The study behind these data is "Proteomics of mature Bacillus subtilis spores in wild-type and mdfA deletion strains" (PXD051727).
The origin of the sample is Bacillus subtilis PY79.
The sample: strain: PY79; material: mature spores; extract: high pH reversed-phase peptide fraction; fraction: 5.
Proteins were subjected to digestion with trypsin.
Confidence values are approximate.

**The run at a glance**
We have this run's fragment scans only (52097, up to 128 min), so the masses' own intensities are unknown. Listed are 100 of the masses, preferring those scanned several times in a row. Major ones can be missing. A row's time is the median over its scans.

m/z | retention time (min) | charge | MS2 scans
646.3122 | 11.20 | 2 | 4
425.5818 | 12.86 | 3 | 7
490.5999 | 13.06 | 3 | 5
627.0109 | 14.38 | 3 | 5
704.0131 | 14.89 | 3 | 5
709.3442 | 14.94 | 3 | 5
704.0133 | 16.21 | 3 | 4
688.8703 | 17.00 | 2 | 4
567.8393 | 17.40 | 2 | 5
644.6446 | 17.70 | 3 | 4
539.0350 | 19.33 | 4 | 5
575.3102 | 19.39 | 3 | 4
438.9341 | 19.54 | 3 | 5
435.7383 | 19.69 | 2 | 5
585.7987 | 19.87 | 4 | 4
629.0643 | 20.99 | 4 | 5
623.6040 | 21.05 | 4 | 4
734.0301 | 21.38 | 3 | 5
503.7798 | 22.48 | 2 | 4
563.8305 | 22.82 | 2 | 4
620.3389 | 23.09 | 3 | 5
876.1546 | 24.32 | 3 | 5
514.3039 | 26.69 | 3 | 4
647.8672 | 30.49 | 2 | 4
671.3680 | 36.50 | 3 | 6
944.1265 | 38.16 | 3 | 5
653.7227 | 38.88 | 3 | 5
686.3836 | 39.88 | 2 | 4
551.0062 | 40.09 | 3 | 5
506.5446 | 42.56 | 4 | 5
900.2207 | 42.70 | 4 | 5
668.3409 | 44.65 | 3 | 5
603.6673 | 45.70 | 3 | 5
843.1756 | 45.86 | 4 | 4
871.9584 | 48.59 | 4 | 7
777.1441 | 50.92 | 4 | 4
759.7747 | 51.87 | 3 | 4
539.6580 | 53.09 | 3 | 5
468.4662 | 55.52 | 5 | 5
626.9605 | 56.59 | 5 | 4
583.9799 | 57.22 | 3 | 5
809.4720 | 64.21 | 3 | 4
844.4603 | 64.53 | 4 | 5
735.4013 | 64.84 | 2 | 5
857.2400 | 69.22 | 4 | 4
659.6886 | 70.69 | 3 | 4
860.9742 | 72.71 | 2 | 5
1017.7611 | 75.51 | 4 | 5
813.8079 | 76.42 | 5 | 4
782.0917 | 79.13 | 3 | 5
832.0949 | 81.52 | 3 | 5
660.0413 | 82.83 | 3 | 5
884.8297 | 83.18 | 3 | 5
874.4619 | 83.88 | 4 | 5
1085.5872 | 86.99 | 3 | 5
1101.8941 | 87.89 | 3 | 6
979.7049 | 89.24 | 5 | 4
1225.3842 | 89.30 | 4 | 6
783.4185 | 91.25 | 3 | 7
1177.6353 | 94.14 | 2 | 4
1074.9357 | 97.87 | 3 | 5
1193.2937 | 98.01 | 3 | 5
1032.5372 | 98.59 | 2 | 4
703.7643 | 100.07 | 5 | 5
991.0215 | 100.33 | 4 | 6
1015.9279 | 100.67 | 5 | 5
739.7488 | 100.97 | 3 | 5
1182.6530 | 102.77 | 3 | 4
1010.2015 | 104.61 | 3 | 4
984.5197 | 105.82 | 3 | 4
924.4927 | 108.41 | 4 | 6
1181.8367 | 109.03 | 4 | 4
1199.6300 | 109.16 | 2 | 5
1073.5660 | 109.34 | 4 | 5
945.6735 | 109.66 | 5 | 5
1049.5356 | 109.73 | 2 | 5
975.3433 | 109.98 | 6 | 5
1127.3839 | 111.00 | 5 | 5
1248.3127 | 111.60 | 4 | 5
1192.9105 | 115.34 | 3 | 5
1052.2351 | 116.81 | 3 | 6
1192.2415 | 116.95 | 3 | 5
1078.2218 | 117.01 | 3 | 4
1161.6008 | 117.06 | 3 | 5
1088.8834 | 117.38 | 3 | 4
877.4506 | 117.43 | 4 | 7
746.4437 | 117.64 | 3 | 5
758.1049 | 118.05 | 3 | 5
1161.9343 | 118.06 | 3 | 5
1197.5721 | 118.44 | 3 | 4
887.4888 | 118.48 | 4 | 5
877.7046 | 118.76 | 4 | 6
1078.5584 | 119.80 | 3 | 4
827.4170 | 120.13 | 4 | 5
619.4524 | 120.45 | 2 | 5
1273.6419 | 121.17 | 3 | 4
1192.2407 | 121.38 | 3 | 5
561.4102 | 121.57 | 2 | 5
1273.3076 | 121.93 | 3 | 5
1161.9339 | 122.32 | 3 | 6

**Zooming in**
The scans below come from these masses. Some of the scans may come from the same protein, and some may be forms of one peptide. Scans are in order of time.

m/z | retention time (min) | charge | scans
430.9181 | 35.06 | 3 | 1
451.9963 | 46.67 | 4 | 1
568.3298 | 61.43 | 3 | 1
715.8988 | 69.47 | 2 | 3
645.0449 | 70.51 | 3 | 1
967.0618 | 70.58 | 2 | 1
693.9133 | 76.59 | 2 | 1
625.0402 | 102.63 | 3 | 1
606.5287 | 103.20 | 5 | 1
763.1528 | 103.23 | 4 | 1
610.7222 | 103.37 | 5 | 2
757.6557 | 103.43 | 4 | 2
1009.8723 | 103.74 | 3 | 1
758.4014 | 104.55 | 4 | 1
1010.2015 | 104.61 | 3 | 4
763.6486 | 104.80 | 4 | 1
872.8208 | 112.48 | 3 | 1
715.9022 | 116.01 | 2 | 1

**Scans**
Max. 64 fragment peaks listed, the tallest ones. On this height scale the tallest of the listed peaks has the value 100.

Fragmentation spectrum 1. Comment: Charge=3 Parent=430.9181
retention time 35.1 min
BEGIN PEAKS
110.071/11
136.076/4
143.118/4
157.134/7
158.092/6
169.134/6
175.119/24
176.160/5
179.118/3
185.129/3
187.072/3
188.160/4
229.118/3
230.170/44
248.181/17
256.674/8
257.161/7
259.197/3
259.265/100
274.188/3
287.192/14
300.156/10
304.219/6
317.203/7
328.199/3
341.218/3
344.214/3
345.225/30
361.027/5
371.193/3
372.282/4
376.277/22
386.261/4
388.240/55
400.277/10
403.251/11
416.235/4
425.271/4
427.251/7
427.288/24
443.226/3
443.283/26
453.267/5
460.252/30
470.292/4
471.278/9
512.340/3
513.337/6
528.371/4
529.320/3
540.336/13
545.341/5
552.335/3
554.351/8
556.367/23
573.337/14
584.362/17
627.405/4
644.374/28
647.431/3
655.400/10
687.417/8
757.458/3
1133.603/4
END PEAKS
Assignment: unassigned

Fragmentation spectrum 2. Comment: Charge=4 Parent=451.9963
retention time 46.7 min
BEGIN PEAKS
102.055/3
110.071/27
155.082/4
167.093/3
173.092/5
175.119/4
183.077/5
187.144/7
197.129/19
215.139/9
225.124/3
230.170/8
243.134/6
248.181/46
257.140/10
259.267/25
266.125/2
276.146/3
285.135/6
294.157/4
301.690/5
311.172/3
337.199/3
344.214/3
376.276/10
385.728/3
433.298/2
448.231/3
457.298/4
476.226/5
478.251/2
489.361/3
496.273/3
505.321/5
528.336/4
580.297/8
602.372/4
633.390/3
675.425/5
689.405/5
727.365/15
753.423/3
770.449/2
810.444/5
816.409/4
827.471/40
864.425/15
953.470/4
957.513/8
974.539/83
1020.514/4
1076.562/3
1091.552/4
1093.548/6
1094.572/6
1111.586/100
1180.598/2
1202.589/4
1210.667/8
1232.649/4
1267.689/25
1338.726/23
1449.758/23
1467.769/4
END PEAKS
Assignment: unidentified

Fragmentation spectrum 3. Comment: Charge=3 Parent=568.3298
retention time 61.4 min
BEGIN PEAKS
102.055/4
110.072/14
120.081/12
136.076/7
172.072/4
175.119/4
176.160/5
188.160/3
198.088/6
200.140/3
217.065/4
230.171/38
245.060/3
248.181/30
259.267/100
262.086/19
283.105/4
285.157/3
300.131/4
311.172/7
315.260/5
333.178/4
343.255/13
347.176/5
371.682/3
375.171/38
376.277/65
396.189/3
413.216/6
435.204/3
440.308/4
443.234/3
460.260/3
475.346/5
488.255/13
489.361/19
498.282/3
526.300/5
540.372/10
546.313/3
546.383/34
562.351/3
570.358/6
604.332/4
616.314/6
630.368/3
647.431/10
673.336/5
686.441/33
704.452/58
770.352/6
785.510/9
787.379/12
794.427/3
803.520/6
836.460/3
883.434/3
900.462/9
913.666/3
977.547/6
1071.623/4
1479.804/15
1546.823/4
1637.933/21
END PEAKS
Assignment: M[+15.9949]NIIQGNLVGTGLK[+229.1629]
Match probability: 99%
Marked peaks: [(376.277, "y1"), (489.361, "y2"), (546.383, "y3"), (647.431, "y4"), (704.452, "y5"), (803.520, "y6"), (262.086, "b2"), (375.171, "b3"), (488.255, "b4"), (616.314, "b5"), (673.336, "b6"), (787.379, "b7"), (900.462, "b8"), (686.441, "y5-18"), (785.510, "y6-18"), (198.088, "b2-64"), (245.060, "b2-17"), (311.172, "b3-64"), (770.352, "b7-17"), (836.460, "b8-64"), (883.434, "b8-17"), (347.176, "a3"), (460.260, "a4"), (172.072, "internal GN"), (285.157, "internal GNL"), (300.131, "internal QGN"), (413.216, "internal IQGN"), (230.171, "whole tag")]

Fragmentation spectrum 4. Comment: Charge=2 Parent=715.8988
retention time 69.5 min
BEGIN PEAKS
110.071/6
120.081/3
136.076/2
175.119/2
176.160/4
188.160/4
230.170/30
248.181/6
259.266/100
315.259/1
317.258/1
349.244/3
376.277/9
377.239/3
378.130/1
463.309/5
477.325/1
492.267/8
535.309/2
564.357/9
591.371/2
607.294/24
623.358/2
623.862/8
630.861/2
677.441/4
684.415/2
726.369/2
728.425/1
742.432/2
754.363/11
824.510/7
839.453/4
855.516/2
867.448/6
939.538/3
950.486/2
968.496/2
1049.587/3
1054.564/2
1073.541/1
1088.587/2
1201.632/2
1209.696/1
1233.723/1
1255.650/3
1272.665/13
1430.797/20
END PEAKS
Assignment: [+229.1629]-FN[+0.9840]DFITSK[+229.1629]
Match probability: 99%
Marked peaks: [(376.277, "y1"), (463.309, "y2"), (564.357, "y3"), (677.441, "y4"), (824.510, "y5"), (939.538, "y6"), (1054.564, "y7"), (377.239, "b1"), (492.267, "b2"), (607.294, "b3"), (754.363, "b4"), (867.448, "b5"), (968.496, "b6"), (950.486, "b6-18"), (349.244, "a1"), (726.369, "a4"), (839.453, "a5"), (1430.797, "precursor"), (378.130, "internal N[+0.9840]DF"), (120.081, "F immonium"), (230.170, "whole tag")]

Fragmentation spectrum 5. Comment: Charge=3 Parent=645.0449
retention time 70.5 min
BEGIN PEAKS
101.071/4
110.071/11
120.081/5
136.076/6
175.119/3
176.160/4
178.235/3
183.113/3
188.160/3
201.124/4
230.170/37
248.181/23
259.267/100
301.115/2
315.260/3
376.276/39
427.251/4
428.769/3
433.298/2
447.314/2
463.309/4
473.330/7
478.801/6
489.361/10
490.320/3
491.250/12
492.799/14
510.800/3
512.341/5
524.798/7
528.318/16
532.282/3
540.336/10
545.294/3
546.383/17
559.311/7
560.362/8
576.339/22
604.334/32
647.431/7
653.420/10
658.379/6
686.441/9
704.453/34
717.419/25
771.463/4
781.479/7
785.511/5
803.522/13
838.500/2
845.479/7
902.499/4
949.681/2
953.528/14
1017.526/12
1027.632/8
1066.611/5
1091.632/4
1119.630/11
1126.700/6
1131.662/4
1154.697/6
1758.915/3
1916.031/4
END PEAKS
Against scan 3, the neutral mass is about 230.15 Da heavier. Shared peaks include that scan's y1, y2, y3, y4, y5 and y6. Shifted by that mass: scan 3's b7 to 1017.526.
Assignment: [+229.1629]-M[+15.9949]NIIQGN[+0.9840]LVGTGLK[+229.1629]
Match probability: 99%
Marked peaks: [(376.276, "y1"), (489.361, "y2"), (546.383, "y3"), (647.431, "y4"), (704.453, "y5"), (803.522, "y6"), (491.250, "b2"), (604.334, "b3"), (717.419, "b4"), (845.479, "b5"), (902.499, "b6"), (1017.526, "b7"), (686.441, "y5-18"), (785.511, "y6-18"), (427.251, "b2-64"), (540.336, "b3-64"), (653.420, "b4-64"), (781.479, "b5-64"), (838.500, "b6-64"), (953.528, "b7-64"), (1066.611, "b8-64"), (576.339, "a3"), (301.115, "internal QGN[+0.9840]"), (101.071, "Q immonium"), (230.170, "whole tag")]

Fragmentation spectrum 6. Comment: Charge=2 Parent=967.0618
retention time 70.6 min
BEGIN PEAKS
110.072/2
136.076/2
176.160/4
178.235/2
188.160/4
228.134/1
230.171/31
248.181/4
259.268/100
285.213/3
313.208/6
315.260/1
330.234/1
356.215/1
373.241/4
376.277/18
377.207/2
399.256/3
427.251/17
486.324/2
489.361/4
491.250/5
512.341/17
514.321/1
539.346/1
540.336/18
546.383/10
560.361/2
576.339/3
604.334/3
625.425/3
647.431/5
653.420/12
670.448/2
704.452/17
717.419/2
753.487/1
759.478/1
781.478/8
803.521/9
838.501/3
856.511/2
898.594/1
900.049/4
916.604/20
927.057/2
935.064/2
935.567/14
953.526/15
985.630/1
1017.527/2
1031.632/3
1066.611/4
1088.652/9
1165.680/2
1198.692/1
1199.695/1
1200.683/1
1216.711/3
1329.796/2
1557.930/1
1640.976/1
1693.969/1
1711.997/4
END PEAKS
The same neutral mass as scan 5, at another charge and at about the same time. The peaks in common include scan 5's b4, b7, y1, y2, y3, y4, y5 and y6.
Assignment: [+229.1629]-M[+15.9949]NIIQGN[+0.9840]LVGTGLK[+229.1629]
Match probability: 99%
Marked peaks: [(376.277, "y1"), (489.361, "y2"), (546.383, "y3"), (647.431, "y4"), (704.452, "y5"), (803.521, "y6"), (916.604, "y7"), (1031.632, "y8"), (1088.652, "y9"), (1216.711, "y10"), (1329.796, "y11"), (377.207, "b1"), (491.250, "b2"), (604.334, "b3"), (717.419, "b4"), (1017.527, "b7"), (898.594, "y7-18"), (1198.692, "y10-18"), (1199.695, "y10-17"), (427.251, "b2-64"), (540.336, "b3-64"), (653.420, "b4-64"), (781.478, "b5-64"), (838.501, "b6-64"), (953.526, "b7-64"), (1066.611, "b8-64"), (1165.680, "b9-64"), (576.339, "a3"), (935.064, "precursor-64^2"), (230.171, "whole tag")]

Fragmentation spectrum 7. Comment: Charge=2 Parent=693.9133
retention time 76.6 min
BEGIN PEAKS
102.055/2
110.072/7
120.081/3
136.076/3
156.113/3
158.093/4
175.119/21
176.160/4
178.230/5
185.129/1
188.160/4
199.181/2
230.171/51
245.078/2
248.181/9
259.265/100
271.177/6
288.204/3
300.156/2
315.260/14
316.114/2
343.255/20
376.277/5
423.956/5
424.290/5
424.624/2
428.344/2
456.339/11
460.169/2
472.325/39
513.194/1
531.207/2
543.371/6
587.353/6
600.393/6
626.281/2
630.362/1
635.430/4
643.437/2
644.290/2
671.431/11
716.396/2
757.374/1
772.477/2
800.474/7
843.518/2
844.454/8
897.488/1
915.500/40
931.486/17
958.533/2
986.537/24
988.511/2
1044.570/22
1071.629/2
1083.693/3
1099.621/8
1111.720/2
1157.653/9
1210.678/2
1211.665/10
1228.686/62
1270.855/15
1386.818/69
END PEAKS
Assignment: [+229.1629]-LLSGAEDALLR
Match probability: 99%
Marked peaks: [(175.119, "y1"), (288.204, "y2"), (472.325, "y4"), (587.353, "y5"), (716.396, "y6"), (844.454, "y8"), (931.486, "y9"), (1044.570, "y10"), (343.255, "b1"), (456.339, "b2"), (543.371, "b3"), (600.393, "b4"), (671.431, "b5"), (800.474, "b6"), (915.500, "b7"), (986.537, "b8"), (1099.621, "b9"), (158.093, "y1-17"), (271.177, "y2-17"), (897.488, "b7-18"), (315.260, "a1"), (428.344, "a2"), (643.437, "a5"), (772.477, "a6"), (1071.629, "a9"), (1386.818, "precursor"), (185.129, "internal AL"), (245.078, "internal ED"), (300.156, "internal DAL"), (316.114, "internal AED"), (102.055, "E immonium"), (230.171, "whole tag")]

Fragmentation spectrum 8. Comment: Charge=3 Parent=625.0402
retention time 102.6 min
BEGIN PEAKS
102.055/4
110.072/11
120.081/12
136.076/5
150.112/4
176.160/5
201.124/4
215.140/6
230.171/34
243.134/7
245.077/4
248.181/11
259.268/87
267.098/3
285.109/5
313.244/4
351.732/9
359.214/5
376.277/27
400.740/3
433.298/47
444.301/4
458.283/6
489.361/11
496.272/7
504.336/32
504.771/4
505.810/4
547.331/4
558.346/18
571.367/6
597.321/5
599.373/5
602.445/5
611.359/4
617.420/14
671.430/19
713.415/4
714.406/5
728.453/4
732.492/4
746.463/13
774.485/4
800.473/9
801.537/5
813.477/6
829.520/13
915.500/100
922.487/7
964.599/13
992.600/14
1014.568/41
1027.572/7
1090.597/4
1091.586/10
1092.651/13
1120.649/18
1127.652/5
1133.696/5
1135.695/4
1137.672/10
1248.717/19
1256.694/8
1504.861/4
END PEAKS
Assignment: [+229.1629]-TLNLEDVIELAGK[+229.1629]
Match probability: 99%
Marked peaks: [(376.277, "y1"), (433.298, "y2"), (504.336, "y3"), (617.420, "y4"), (746.463, "y5"), (444.301, "b2"), (558.346, "b3"), (671.430, "b4"), (800.473, "b5"), (915.500, "b6"), (1014.568, "b7"), (1127.652, "b8"), (1256.694, "b9"), (728.453, "y5-18"), (215.140, "internal LE-28"), (243.134, "internal LE"), (245.077, "internal ED"), (102.055, "E immonium"), (230.171, "whole tag")]

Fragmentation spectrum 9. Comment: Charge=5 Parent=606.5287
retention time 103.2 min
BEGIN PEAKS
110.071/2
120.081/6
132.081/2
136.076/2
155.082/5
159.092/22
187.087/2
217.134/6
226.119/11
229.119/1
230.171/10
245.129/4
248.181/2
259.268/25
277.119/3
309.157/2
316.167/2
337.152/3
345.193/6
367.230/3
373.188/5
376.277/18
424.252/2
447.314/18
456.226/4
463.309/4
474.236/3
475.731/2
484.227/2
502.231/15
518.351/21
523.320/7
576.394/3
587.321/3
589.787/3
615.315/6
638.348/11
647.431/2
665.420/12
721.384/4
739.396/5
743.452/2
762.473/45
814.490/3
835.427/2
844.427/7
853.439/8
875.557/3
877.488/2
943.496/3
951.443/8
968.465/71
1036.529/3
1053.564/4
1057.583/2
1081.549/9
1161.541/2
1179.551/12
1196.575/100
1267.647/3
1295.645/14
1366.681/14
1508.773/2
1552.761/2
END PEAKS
Assignment: [+229.1629]-HGVDTNDIDVAWVPGAFEIPFAAK[+229.1629] as its M+1 isotope
Match probability: 98%
Marked peaks: [(376.277, "y1"), (447.314, "y2"), (518.351, "y3"), (665.420, "y4"), (762.473, "y5"), (875.557, "y6"), (367.230, "b1"), (424.252, "b2"), (523.320, "b3"), (638.348, "b4"), (739.396, "b5"), (853.439, "b6"), (968.465, "b7"), (1081.549, "b8"), (1196.575, "b9"), (1295.645, "b10"), (1366.681, "b11"), (1552.761, "b12"), (721.384, "b5-18"), (835.427, "b6-18"), (951.443, "b7-17"), (475.731, "b7-18^2"), (1179.551, "b9-17"), (589.787, "b9-18^2"), (1267.647, "a10"), (155.082, "internal PG"), (217.134, "internal PF-28"), (226.119, "internal PGA"), (229.119, "internal DI"), (245.129, "internal PF"), (277.119, "internal FE"), (316.167, "internal PFA"), (373.188, "internal PGAF"), (502.231, "internal PGAFE"), (615.315, "internal PGAFEI"), (110.071, "H immonium"), (120.081, "F immonium"), (159.092, "W immonium"), (230.171, "whole tag")]

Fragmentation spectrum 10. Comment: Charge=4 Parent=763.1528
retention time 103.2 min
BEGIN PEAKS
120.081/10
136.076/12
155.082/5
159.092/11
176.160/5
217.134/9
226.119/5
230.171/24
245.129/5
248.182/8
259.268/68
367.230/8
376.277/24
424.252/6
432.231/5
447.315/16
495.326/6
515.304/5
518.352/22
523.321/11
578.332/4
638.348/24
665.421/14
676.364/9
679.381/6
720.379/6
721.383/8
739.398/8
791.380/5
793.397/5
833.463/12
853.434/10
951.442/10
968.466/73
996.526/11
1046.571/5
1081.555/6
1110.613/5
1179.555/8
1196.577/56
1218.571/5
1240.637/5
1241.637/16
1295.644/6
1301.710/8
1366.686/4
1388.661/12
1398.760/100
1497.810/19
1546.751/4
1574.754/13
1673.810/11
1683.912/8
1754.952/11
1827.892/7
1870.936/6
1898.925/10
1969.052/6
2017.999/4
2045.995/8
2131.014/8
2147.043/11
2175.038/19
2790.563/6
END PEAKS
Assignment: unidentified

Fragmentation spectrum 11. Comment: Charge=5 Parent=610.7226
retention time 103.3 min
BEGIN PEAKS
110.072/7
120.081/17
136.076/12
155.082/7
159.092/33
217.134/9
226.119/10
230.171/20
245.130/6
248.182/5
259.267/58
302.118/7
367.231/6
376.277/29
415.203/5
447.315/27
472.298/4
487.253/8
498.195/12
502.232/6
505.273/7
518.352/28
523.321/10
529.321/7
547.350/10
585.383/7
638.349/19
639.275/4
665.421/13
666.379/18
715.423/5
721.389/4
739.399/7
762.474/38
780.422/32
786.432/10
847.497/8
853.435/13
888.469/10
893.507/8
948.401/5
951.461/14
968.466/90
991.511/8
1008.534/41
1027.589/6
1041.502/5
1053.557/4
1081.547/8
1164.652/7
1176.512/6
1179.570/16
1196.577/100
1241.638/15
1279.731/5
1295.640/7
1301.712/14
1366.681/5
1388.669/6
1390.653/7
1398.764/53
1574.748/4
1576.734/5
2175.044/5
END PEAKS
Assignment: [+229.1629]-HGVDTNDIDVAWVPGAFEIPFAAK[+229.1629] plus a sodium ion in place of a proton (+21.982 Da), site not determined
Match probability: 90%
Marked peaks: [(376.277, "y1"), (447.315, "y2"), (518.352, "y3"), (665.421, "y4"), (762.474, "y5"), (1301.712, "y10"), (1398.764, "y11"), (367.231, "b1"), (523.321, "b3"), (638.349, "b4"), (739.399, "b5"), (853.435, "b6"), (968.466, "b7"), (1081.547, "b8"), (1196.577, "b9"), (1295.640, "b10"), (1366.681, "b11"), (2175.044, "b18"), (721.389, "b5-18"), (1053.557, "a8"), (155.082, "internal PG"), (217.134, "internal PF-28"), (226.119, "internal PGA"), (245.130, "internal PF"), (110.072, "H immonium"), (120.081, "F immonium"), (159.092, "W immonium"), (230.171, "whole tag")]

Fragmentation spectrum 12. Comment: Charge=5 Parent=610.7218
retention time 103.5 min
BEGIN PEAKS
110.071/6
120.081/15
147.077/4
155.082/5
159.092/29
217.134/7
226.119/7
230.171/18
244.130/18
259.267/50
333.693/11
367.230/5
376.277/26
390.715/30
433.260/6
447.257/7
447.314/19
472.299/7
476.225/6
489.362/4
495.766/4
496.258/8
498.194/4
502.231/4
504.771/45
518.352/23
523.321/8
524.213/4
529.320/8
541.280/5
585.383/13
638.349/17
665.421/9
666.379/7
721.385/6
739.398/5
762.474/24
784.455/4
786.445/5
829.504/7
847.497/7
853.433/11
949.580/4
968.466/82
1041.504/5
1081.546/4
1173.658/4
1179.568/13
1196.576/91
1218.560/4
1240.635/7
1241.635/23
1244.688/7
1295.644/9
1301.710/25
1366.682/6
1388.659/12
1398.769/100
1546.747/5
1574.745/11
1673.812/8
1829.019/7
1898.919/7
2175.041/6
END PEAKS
The same precursor as scan 11 and at about the same time. The peaks in common include scan 11's b18, y1, y2, y3, y4, y5, y10 and y11.
Assignment: [+229.1629]-HGVDTNDIDVAWVPGAFEIPFAAK[+229.1629] with a sodium ion in place of a proton (+21.982 Da); the site is not settled
Match probability: 90%
Marked peaks: [(376.277, "y1"), (447.314, "y2"), (518.352, "y3"), (665.421, "y4"), (762.474, "y5"), (1173.658, "y8"), (1244.688, "y9"), (1301.710, "y10"), (1398.769, "y11"), (367.230, "b1"), (523.321, "b3"), (638.349, "b4"), (739.398, "b5"), (853.433, "b6"), (968.466, "b7"), (1081.546, "b8"), (541.280, "b8^2"), (1196.576, "b9"), (1295.644, "b10"), (1366.682, "b11"), (2175.041, "b18"), (721.385, "b5-18"), (476.225, "b7-17^2"), (155.082, "internal PG"), (226.119, "internal PGA"), (524.213, "internal PGAFE[+21.9819]"), (110.071, "H immonium"), (120.081, "F immonium"), (159.092, "W immonium"), (230.171, "whole tag")]

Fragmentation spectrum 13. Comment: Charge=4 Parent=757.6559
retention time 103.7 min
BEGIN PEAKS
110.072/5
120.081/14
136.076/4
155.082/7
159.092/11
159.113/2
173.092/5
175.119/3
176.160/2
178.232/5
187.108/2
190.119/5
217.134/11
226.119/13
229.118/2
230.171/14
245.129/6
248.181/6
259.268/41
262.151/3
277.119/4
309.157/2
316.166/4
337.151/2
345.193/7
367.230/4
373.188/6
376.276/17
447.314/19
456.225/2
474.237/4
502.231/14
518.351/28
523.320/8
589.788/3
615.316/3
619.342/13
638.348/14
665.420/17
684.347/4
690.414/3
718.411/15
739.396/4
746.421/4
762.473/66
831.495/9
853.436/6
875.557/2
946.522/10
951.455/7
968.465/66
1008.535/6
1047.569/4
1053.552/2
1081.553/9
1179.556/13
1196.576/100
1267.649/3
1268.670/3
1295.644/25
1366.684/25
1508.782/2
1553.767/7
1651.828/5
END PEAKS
Relative to scan 12, the neutral mass is about 21.98 Da lighter. The peaks in common include scan 12's b9, b10, b11, y1, y2, y3, y4 and y5.
Assignment: [+229.1629]-HGVDTNDIDVAWVPGAFEIPFAAK[+229.1629]
Match probability: 80%
Alternative assignments: [+229.1629]-HGVESNDIDVAWVPGAFEIPFAAK[+229.1629] (20%)
Another sequence also explains some of the peaks.
Marked peaks (first sequence): [(376.276, "y1"), (447.314, "y2"), (518.351, "y3"), (665.420, "y4"), (762.473, "y5"), (875.557, "y6"), (367.230, "b1"), (523.320, "b3"), (638.348, "b4"), (739.396, "b5"), (853.436, "b6"), (968.465, "b7"), (1081.553, "b8"), (1196.576, "b9"), (1295.644, "b10"), (1366.684, "b11"), (1651.828, "b13"), (1179.556, "b9-17"), (589.788, "b9-18^2"), (1053.552, "a8"), (1267.649, "a10"), (155.082, "internal PG"), (217.134, "internal PF-28"), (226.119, "internal PGA"), (229.118, "internal DI"), (245.129, "internal PF"), (277.119, "internal FE"), (316.166, "internal PFA"), (373.188, "internal PGAF"), (502.231, "internal PGAFE"), (615.316, "internal PGAFEI"), (110.072, "H immonium"), (120.081, "F immonium"), (159.092, "W immonium"), (230.171, "whole tag")]

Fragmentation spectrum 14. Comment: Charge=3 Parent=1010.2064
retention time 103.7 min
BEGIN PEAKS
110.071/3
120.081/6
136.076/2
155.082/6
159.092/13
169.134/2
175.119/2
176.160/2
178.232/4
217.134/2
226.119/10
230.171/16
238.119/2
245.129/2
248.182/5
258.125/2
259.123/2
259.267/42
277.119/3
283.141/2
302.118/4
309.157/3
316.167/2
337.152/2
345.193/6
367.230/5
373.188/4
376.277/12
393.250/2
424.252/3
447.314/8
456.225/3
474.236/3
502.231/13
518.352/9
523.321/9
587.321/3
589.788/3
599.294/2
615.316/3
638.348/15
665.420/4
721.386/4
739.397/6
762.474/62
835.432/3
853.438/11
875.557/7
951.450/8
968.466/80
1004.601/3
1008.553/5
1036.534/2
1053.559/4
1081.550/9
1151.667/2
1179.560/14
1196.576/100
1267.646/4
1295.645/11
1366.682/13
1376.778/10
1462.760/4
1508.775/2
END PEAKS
Assignment: [+229.1629]-HGVDTNDIDVAWVPGAFEIPFAAK[+229.1629] as its M+1 isotope
Match probability: 98%
Marked peaks: [(376.277, "y1"), (447.314, "y2"), (518.352, "y3"), (665.420, "y4"), (762.474, "y5"), (875.557, "y6"), (1004.601, "y7"), (1151.667, "y8"), (1376.778, "y11"), (367.230, "b1"), (424.252, "b2"), (523.321, "b3"), (638.348, "b4"), (739.397, "b5"), (853.438, "b6"), (968.466, "b7"), (1081.550, "b8"), (1196.576, "b9"), (1295.645, "b10"), (1366.682, "b11"), (721.386, "b5-18"), (835.432, "b6-18"), (1179.560, "b9-17"), (589.788, "b9-18^2"), (1053.559, "a8"), (1267.646, "a10"), (155.082, "internal PG"), (217.134, "internal PF-28"), (226.119, "internal PGA"), (245.129, "internal PF"), (258.125, "internal AW"), (277.119, "internal FE"), (316.167, "internal PFA"), (373.188, "internal PGAF"), (502.231, "internal PGAFE"), (615.316, "internal PGAFEI"), (110.071, "H immonium"), (120.081, "F immonium"), (159.092, "W immonium"), (230.171, "whole tag")]

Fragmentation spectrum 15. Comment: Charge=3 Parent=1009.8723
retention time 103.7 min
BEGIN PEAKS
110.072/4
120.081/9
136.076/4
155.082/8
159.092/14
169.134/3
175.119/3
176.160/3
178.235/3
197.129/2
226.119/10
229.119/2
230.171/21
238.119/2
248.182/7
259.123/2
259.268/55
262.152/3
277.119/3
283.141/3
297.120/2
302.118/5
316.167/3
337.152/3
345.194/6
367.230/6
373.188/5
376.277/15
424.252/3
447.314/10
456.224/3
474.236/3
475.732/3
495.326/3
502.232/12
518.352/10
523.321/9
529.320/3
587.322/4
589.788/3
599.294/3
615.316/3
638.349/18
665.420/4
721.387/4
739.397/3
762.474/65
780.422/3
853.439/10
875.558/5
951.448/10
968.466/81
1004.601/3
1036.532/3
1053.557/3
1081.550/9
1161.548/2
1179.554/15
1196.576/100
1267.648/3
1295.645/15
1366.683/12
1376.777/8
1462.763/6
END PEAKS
Compared with scan 12, the neutral mass is about 21.98 Da lighter. Shared peaks include scan 12's b9, b10, b11, y1, y2, y3, y4 and y5. Shifted by that mass: that scan's y11 to 1376.777.
Assignment: [+229.1629]-HGVDTNDIDVAWVPGAFEIPFAAK[+229.1629]
Match probability: 85%
Alternative assignments: [+229.1629]-HGVESNDIDVAWVPGAFEIPFAAK[+229.1629] (15%)
Another sequence also explains some of the peaks.
Marked peaks (first sequence): [(376.277, "y1"), (447.314, "y2"), (518.352, "y3"), (665.420, "y4"), (762.474, "y5"), (875.558, "y6"), (1004.601, "y7"), (1376.777, "y11"), (367.230, "b1"), (424.252, "b2"), (523.321, "b3"), (638.349, "b4"), (739.397, "b5"), (853.439, "b6"), (968.466, "b7"), (1081.550, "b8"), (1196.576, "b9"), (1295.645, "b10"), (1366.683, "b11"), (721.387, "b5-18"), (951.448, "b7-17"), (475.732, "b7-18^2"), (1179.554, "b9-17"), (589.788, "b9-18^2"), (495.326, "a3"), (1053.557, "a8"), (1267.648, "a10"), (155.082, "internal PG"), (169.134, "internal VP-28"), (197.129, "internal VP"), (226.119, "internal PGA"), (229.119, "internal DI"), (277.119, "internal FE"), (316.167, "internal PFA"), (373.188, "internal PGAF"), (502.232, "internal PGAFE"), (615.316, "internal PGAFEI"), (110.072, "H immonium"), (120.081, "F immonium"), (159.092, "W immonium"), (230.171, "whole tag")]

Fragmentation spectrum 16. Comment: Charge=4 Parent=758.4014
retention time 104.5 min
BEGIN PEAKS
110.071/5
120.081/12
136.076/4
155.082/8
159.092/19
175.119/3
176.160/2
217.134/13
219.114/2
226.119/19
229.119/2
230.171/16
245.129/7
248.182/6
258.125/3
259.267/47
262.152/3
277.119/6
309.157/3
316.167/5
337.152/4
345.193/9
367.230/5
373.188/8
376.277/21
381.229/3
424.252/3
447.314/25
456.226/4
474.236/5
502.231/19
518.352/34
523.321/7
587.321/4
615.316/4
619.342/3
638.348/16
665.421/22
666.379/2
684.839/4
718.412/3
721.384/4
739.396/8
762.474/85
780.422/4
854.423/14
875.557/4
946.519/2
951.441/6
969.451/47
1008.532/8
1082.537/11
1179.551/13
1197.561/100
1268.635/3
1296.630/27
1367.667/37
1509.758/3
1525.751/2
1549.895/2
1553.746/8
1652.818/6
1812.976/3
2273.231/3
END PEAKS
Assignment: [+229.1629]-HGVDTN[+0.9840]DIDVAWVPGAFEIPFAAK[+229.1629] as its M+2 isotope
Match probability: 90%
Marked peaks: [(376.277, "y1"), (447.314, "y2"), (518.352, "y3"), (665.421, "y4"), (762.474, "y5"), (875.557, "y6"), (367.230, "b1"), (424.252, "b2"), (523.321, "b3"), (638.348, "b4"), (739.396, "b5"), (854.423, "b6"), (969.451, "b7"), (1082.537, "b8"), (1197.561, "b9"), (1296.630, "b10"), (1367.667, "b11"), (1553.746, "b12"), (1652.818, "b13"), (721.384, "b5-18"), (951.441, "b7-18"), (1179.551, "b9-18"), (1268.635, "a10"), (1525.751, "a12"), (155.082, "internal PG"), (217.134, "internal PF-28"), (219.114, "internal AF"), (226.119, "internal PGA"), (229.119, "internal DI"), (245.129, "internal PF"), (258.125, "internal AW"), (277.119, "internal FE"), (316.167, "internal PFA"), (373.188, "internal PGAF"), (502.231, "internal PGAFE"), (615.316, "internal PGAFEI"), (110.071, "H immonium"), (120.081, "F immonium"), (159.092, "W immonium"), (230.171, "whole tag")]

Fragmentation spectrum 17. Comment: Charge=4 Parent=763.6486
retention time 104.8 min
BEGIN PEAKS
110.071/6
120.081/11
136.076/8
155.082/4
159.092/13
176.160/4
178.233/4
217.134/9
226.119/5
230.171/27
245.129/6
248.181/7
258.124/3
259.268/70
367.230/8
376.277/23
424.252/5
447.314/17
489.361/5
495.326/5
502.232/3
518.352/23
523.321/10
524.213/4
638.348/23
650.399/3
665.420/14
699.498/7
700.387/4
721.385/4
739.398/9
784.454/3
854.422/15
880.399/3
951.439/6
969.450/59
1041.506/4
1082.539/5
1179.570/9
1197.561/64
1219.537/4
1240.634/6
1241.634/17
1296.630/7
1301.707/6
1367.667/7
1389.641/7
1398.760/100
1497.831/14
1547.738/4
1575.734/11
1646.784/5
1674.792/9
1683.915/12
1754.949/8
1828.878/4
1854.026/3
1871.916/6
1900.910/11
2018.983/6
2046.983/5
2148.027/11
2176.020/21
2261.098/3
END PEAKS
Assignment: [+229.1629]-HGVDTNDIDVAWVPGAFEIPFAAK[+229.1629] with an aluminium ion in place of three protons (+23.958 Da) (unlocalised)
Match probability: 40%
Marked peaks: [(376.277, "y1"), (447.314, "y2"), (518.352, "y3"), (665.420, "y4"), (367.230, "b1"), (424.252, "b2"), (523.321, "b3"), (638.348, "b4"), (739.398, "b5"), (1900.910, "b16"), (721.385, "b5-18"), (495.326, "a3"), (226.119, "internal PGA"), (502.232, "internal PGAFE"), (110.071, "H immonium"), (120.081, "F immonium"), (159.092, "W immonium"), (230.171, "whole tag")]

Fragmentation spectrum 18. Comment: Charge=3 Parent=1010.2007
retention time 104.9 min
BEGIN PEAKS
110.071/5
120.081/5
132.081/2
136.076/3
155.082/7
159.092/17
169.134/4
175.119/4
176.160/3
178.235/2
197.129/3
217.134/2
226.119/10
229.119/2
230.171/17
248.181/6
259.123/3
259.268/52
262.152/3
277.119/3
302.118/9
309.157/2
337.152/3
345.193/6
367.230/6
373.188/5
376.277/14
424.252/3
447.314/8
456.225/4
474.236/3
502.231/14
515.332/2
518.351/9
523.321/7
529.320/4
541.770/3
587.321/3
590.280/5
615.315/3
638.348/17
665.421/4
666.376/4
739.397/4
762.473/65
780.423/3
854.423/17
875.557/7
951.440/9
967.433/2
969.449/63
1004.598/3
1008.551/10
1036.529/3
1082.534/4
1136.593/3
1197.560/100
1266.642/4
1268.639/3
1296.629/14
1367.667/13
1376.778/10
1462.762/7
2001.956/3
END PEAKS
Against scan 15, the neutral mass is about 0.99 Da heavier. Shared peaks include scan 15's y1, y2, y3, y4, y5, y6, y7 and y11. Shifted by that mass: scan 15's b6 to 854.423, b7 to 969.449, b8 to 1082.534, b9 to 1197.560, b10 to 1296.629.
Assignment: [+229.1629]-HGVDTN[+0.9840]DIDVAWVPGAFEIPFAAK[+229.1629]
Match probability: 99%
Marked peaks: [(376.277, "y1"), (447.314, "y2"), (518.351, "y3"), (665.421, "y4"), (762.473, "y5"), (875.557, "y6"), (1004.598, "y7"), (1376.778, "y11"), (367.230, "b1"), (424.252, "b2"), (523.321, "b3"), (638.348, "b4"), (739.397, "b5"), (854.423, "b6"), (969.449, "b7"), (1082.534, "b8"), (541.770, "b8^2"), (1197.560, "b9"), (1296.629, "b10"), (1367.667, "b11"), (1136.593, "y19-18^2"), (951.440, "b7-18"), (590.280, "b9-18^2"), (1268.639, "a10"), (155.082, "internal PG"), (169.134, "internal VP-28"), (197.129, "internal VP"), (226.119, "internal PGA"), (229.119, "internal DI"), (277.119, "internal FE"), (373.188, "internal PGAF"), (502.231, "internal PGAFE"), (615.315, "internal PGAFEI"), (110.071, "H immonium"), (120.081, "F immonium"), (159.092, "W immonium"), (230.171, "whole tag")]

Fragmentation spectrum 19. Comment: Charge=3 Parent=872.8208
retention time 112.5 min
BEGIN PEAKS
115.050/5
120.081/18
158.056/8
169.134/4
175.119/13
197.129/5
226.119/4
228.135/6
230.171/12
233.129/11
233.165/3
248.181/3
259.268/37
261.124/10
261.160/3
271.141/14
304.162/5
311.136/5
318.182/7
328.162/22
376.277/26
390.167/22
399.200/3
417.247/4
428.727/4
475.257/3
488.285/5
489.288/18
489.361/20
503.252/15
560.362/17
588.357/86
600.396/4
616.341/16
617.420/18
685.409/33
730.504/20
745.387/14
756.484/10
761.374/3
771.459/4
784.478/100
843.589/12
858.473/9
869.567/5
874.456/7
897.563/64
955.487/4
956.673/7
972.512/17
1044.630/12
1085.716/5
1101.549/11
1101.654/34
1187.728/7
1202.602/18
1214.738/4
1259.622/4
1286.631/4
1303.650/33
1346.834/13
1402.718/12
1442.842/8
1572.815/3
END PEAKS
Assignment: [+229.1629]-TTGVPVIFGIVTTENIEQAIER
Match probability: 99%
Marked peaks: [(175.119, "y1"), (304.162, "y2"), (417.247, "y3"), (488.285, "y4"), (616.341, "y5"), (745.387, "y6"), (858.473, "y7"), (972.512, "y8"), (1101.549, "y9"), (1202.602, "y10"), (1303.650, "y11"), (1402.718, "y12"), (1572.815, "y14"), (489.288, "b3"), (588.357, "b4"), (685.409, "b5"), (784.478, "b6"), (897.563, "b7"), (1044.630, "b8"), (1101.654, "b9"), (1214.738, "b10"), (955.487, "y8-17"), (1286.631, "y11-17"), (560.362, "a4"), (756.484, "a6"), (869.567, "a7"), (169.134, "internal VP-28"), (197.129, "internal VP"), (228.135, "internal NI"), (233.165, "internal IF-28"), (261.160, "internal IF"), (318.182, "internal IFG"), (120.081, "F immonium"), (230.171, "whole tag")]

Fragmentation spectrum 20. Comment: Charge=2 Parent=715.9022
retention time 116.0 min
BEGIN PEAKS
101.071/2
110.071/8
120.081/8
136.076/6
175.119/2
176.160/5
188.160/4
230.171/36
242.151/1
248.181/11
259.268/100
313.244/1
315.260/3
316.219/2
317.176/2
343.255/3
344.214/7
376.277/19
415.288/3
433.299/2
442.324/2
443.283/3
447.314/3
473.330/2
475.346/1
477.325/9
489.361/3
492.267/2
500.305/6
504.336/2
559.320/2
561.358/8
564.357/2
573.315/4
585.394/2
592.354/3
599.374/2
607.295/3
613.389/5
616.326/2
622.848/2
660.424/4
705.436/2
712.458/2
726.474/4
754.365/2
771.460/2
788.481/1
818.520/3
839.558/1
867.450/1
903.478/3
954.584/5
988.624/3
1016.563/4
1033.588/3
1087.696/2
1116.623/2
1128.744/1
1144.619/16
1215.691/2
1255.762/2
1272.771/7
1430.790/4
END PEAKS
The same precursor as scan 4, but 47 min later. Recurring here: scan 4's b2, b3, b4, b5, y1 and y3.
Assignment: [+229.1629]-FN[+0.9840]DFITSK[+229.1629]
Match probability: 55%
Marked peaks: [(376.277, "y1"), (564.357, "y3"), (492.267, "b2"), (607.295, "b3"), (754.365, "b4"), (867.450, "b5"), (1430.790, "precursor"), (120.081, "F immonium"), (230.171, "whole tag")]

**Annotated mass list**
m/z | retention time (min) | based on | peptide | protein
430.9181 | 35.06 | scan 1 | no label | -
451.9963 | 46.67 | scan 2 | no label | -
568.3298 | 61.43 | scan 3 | M[+15.9949]NIIQGNLVGTGLK[+229.1629] | ribH
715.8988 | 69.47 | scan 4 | [+229.1629]-FN[+0.9840]DFITSK[+229.1629] | ribH
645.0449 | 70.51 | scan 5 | [+229.1629]-M[+15.9949]NIIQGN[+0.9840]LVGTGLK[+229.1629] | ribH
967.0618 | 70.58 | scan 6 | [+229.1629]-M[+15.9949]NIIQGN[+0.9840]LVGTGLK[+229.1629] | ribH
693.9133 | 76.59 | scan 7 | [+229.1629]-LLSGAEDALLR | ribH
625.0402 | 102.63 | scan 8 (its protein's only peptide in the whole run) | [+229.1629]-TLNLEDVIELAGK[+229.1629] | tyrS2 (rests on one peptide)
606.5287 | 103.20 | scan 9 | [+229.1629]-HGVDTNDIDVAWVPGAFEIPFAAK[+229.1629] as its M+1 isotope | ribH
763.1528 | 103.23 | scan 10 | no label | -
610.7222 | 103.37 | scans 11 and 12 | [+229.1629]-HGVDTNDIDVAWVPGAFEIPFAAK[+229.1629] plus a sodium ion in place of a proton (+21.982 Da), site not determined | ribH
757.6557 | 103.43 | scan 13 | [+229.1629]-HGVDTNDIDVAWVPGAFEIPFAAK[+229.1629] (uncertain) | ribH, if the peptide is right
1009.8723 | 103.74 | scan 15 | [+229.1629]-HGVDTNDIDVAWVPGAFEIPFAAK[+229.1629] | ribH
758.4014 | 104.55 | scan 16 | [+229.1629]-HGVDTN[+0.9840]DIDVAWVPGAFEIPFAAK[+229.1629] as its M+2 isotope | ribH
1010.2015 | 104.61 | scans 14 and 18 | [+229.1629]-HGVDTN[+0.9840]DIDVAWVPGAFEIPFAAK[+229.1629] | ribH
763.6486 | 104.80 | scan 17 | [+229.1629]-HGVDTNDIDVAWVPGAFEIPFAAK[+229.1629], carrying an aluminium ion in place of three protons (+23.958 Da) at an undetermined site (only a guess) | ribH, if the peptide is right
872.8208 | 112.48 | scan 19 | [+229.1629]-TTGVPVIFGIVTTENIEQAIER | ribH
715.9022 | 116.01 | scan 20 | [+229.1629]-FN[+0.9840]DFITSK[+229.1629] (uncertain) | ribH, if the peptide is right

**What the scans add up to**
- Scans 3, 4, 5, 6, 7, 9, 11, 12, 14, 15, 16, 18 and 19: 5 peptides of 6,7-dimethyl-8-ribityllumazine synthase (ribH, P11998). These scans cover residues 1-14, 22-64 and 106-127 of its 154 residues. Scans 13, 17 and 20 may belong here too.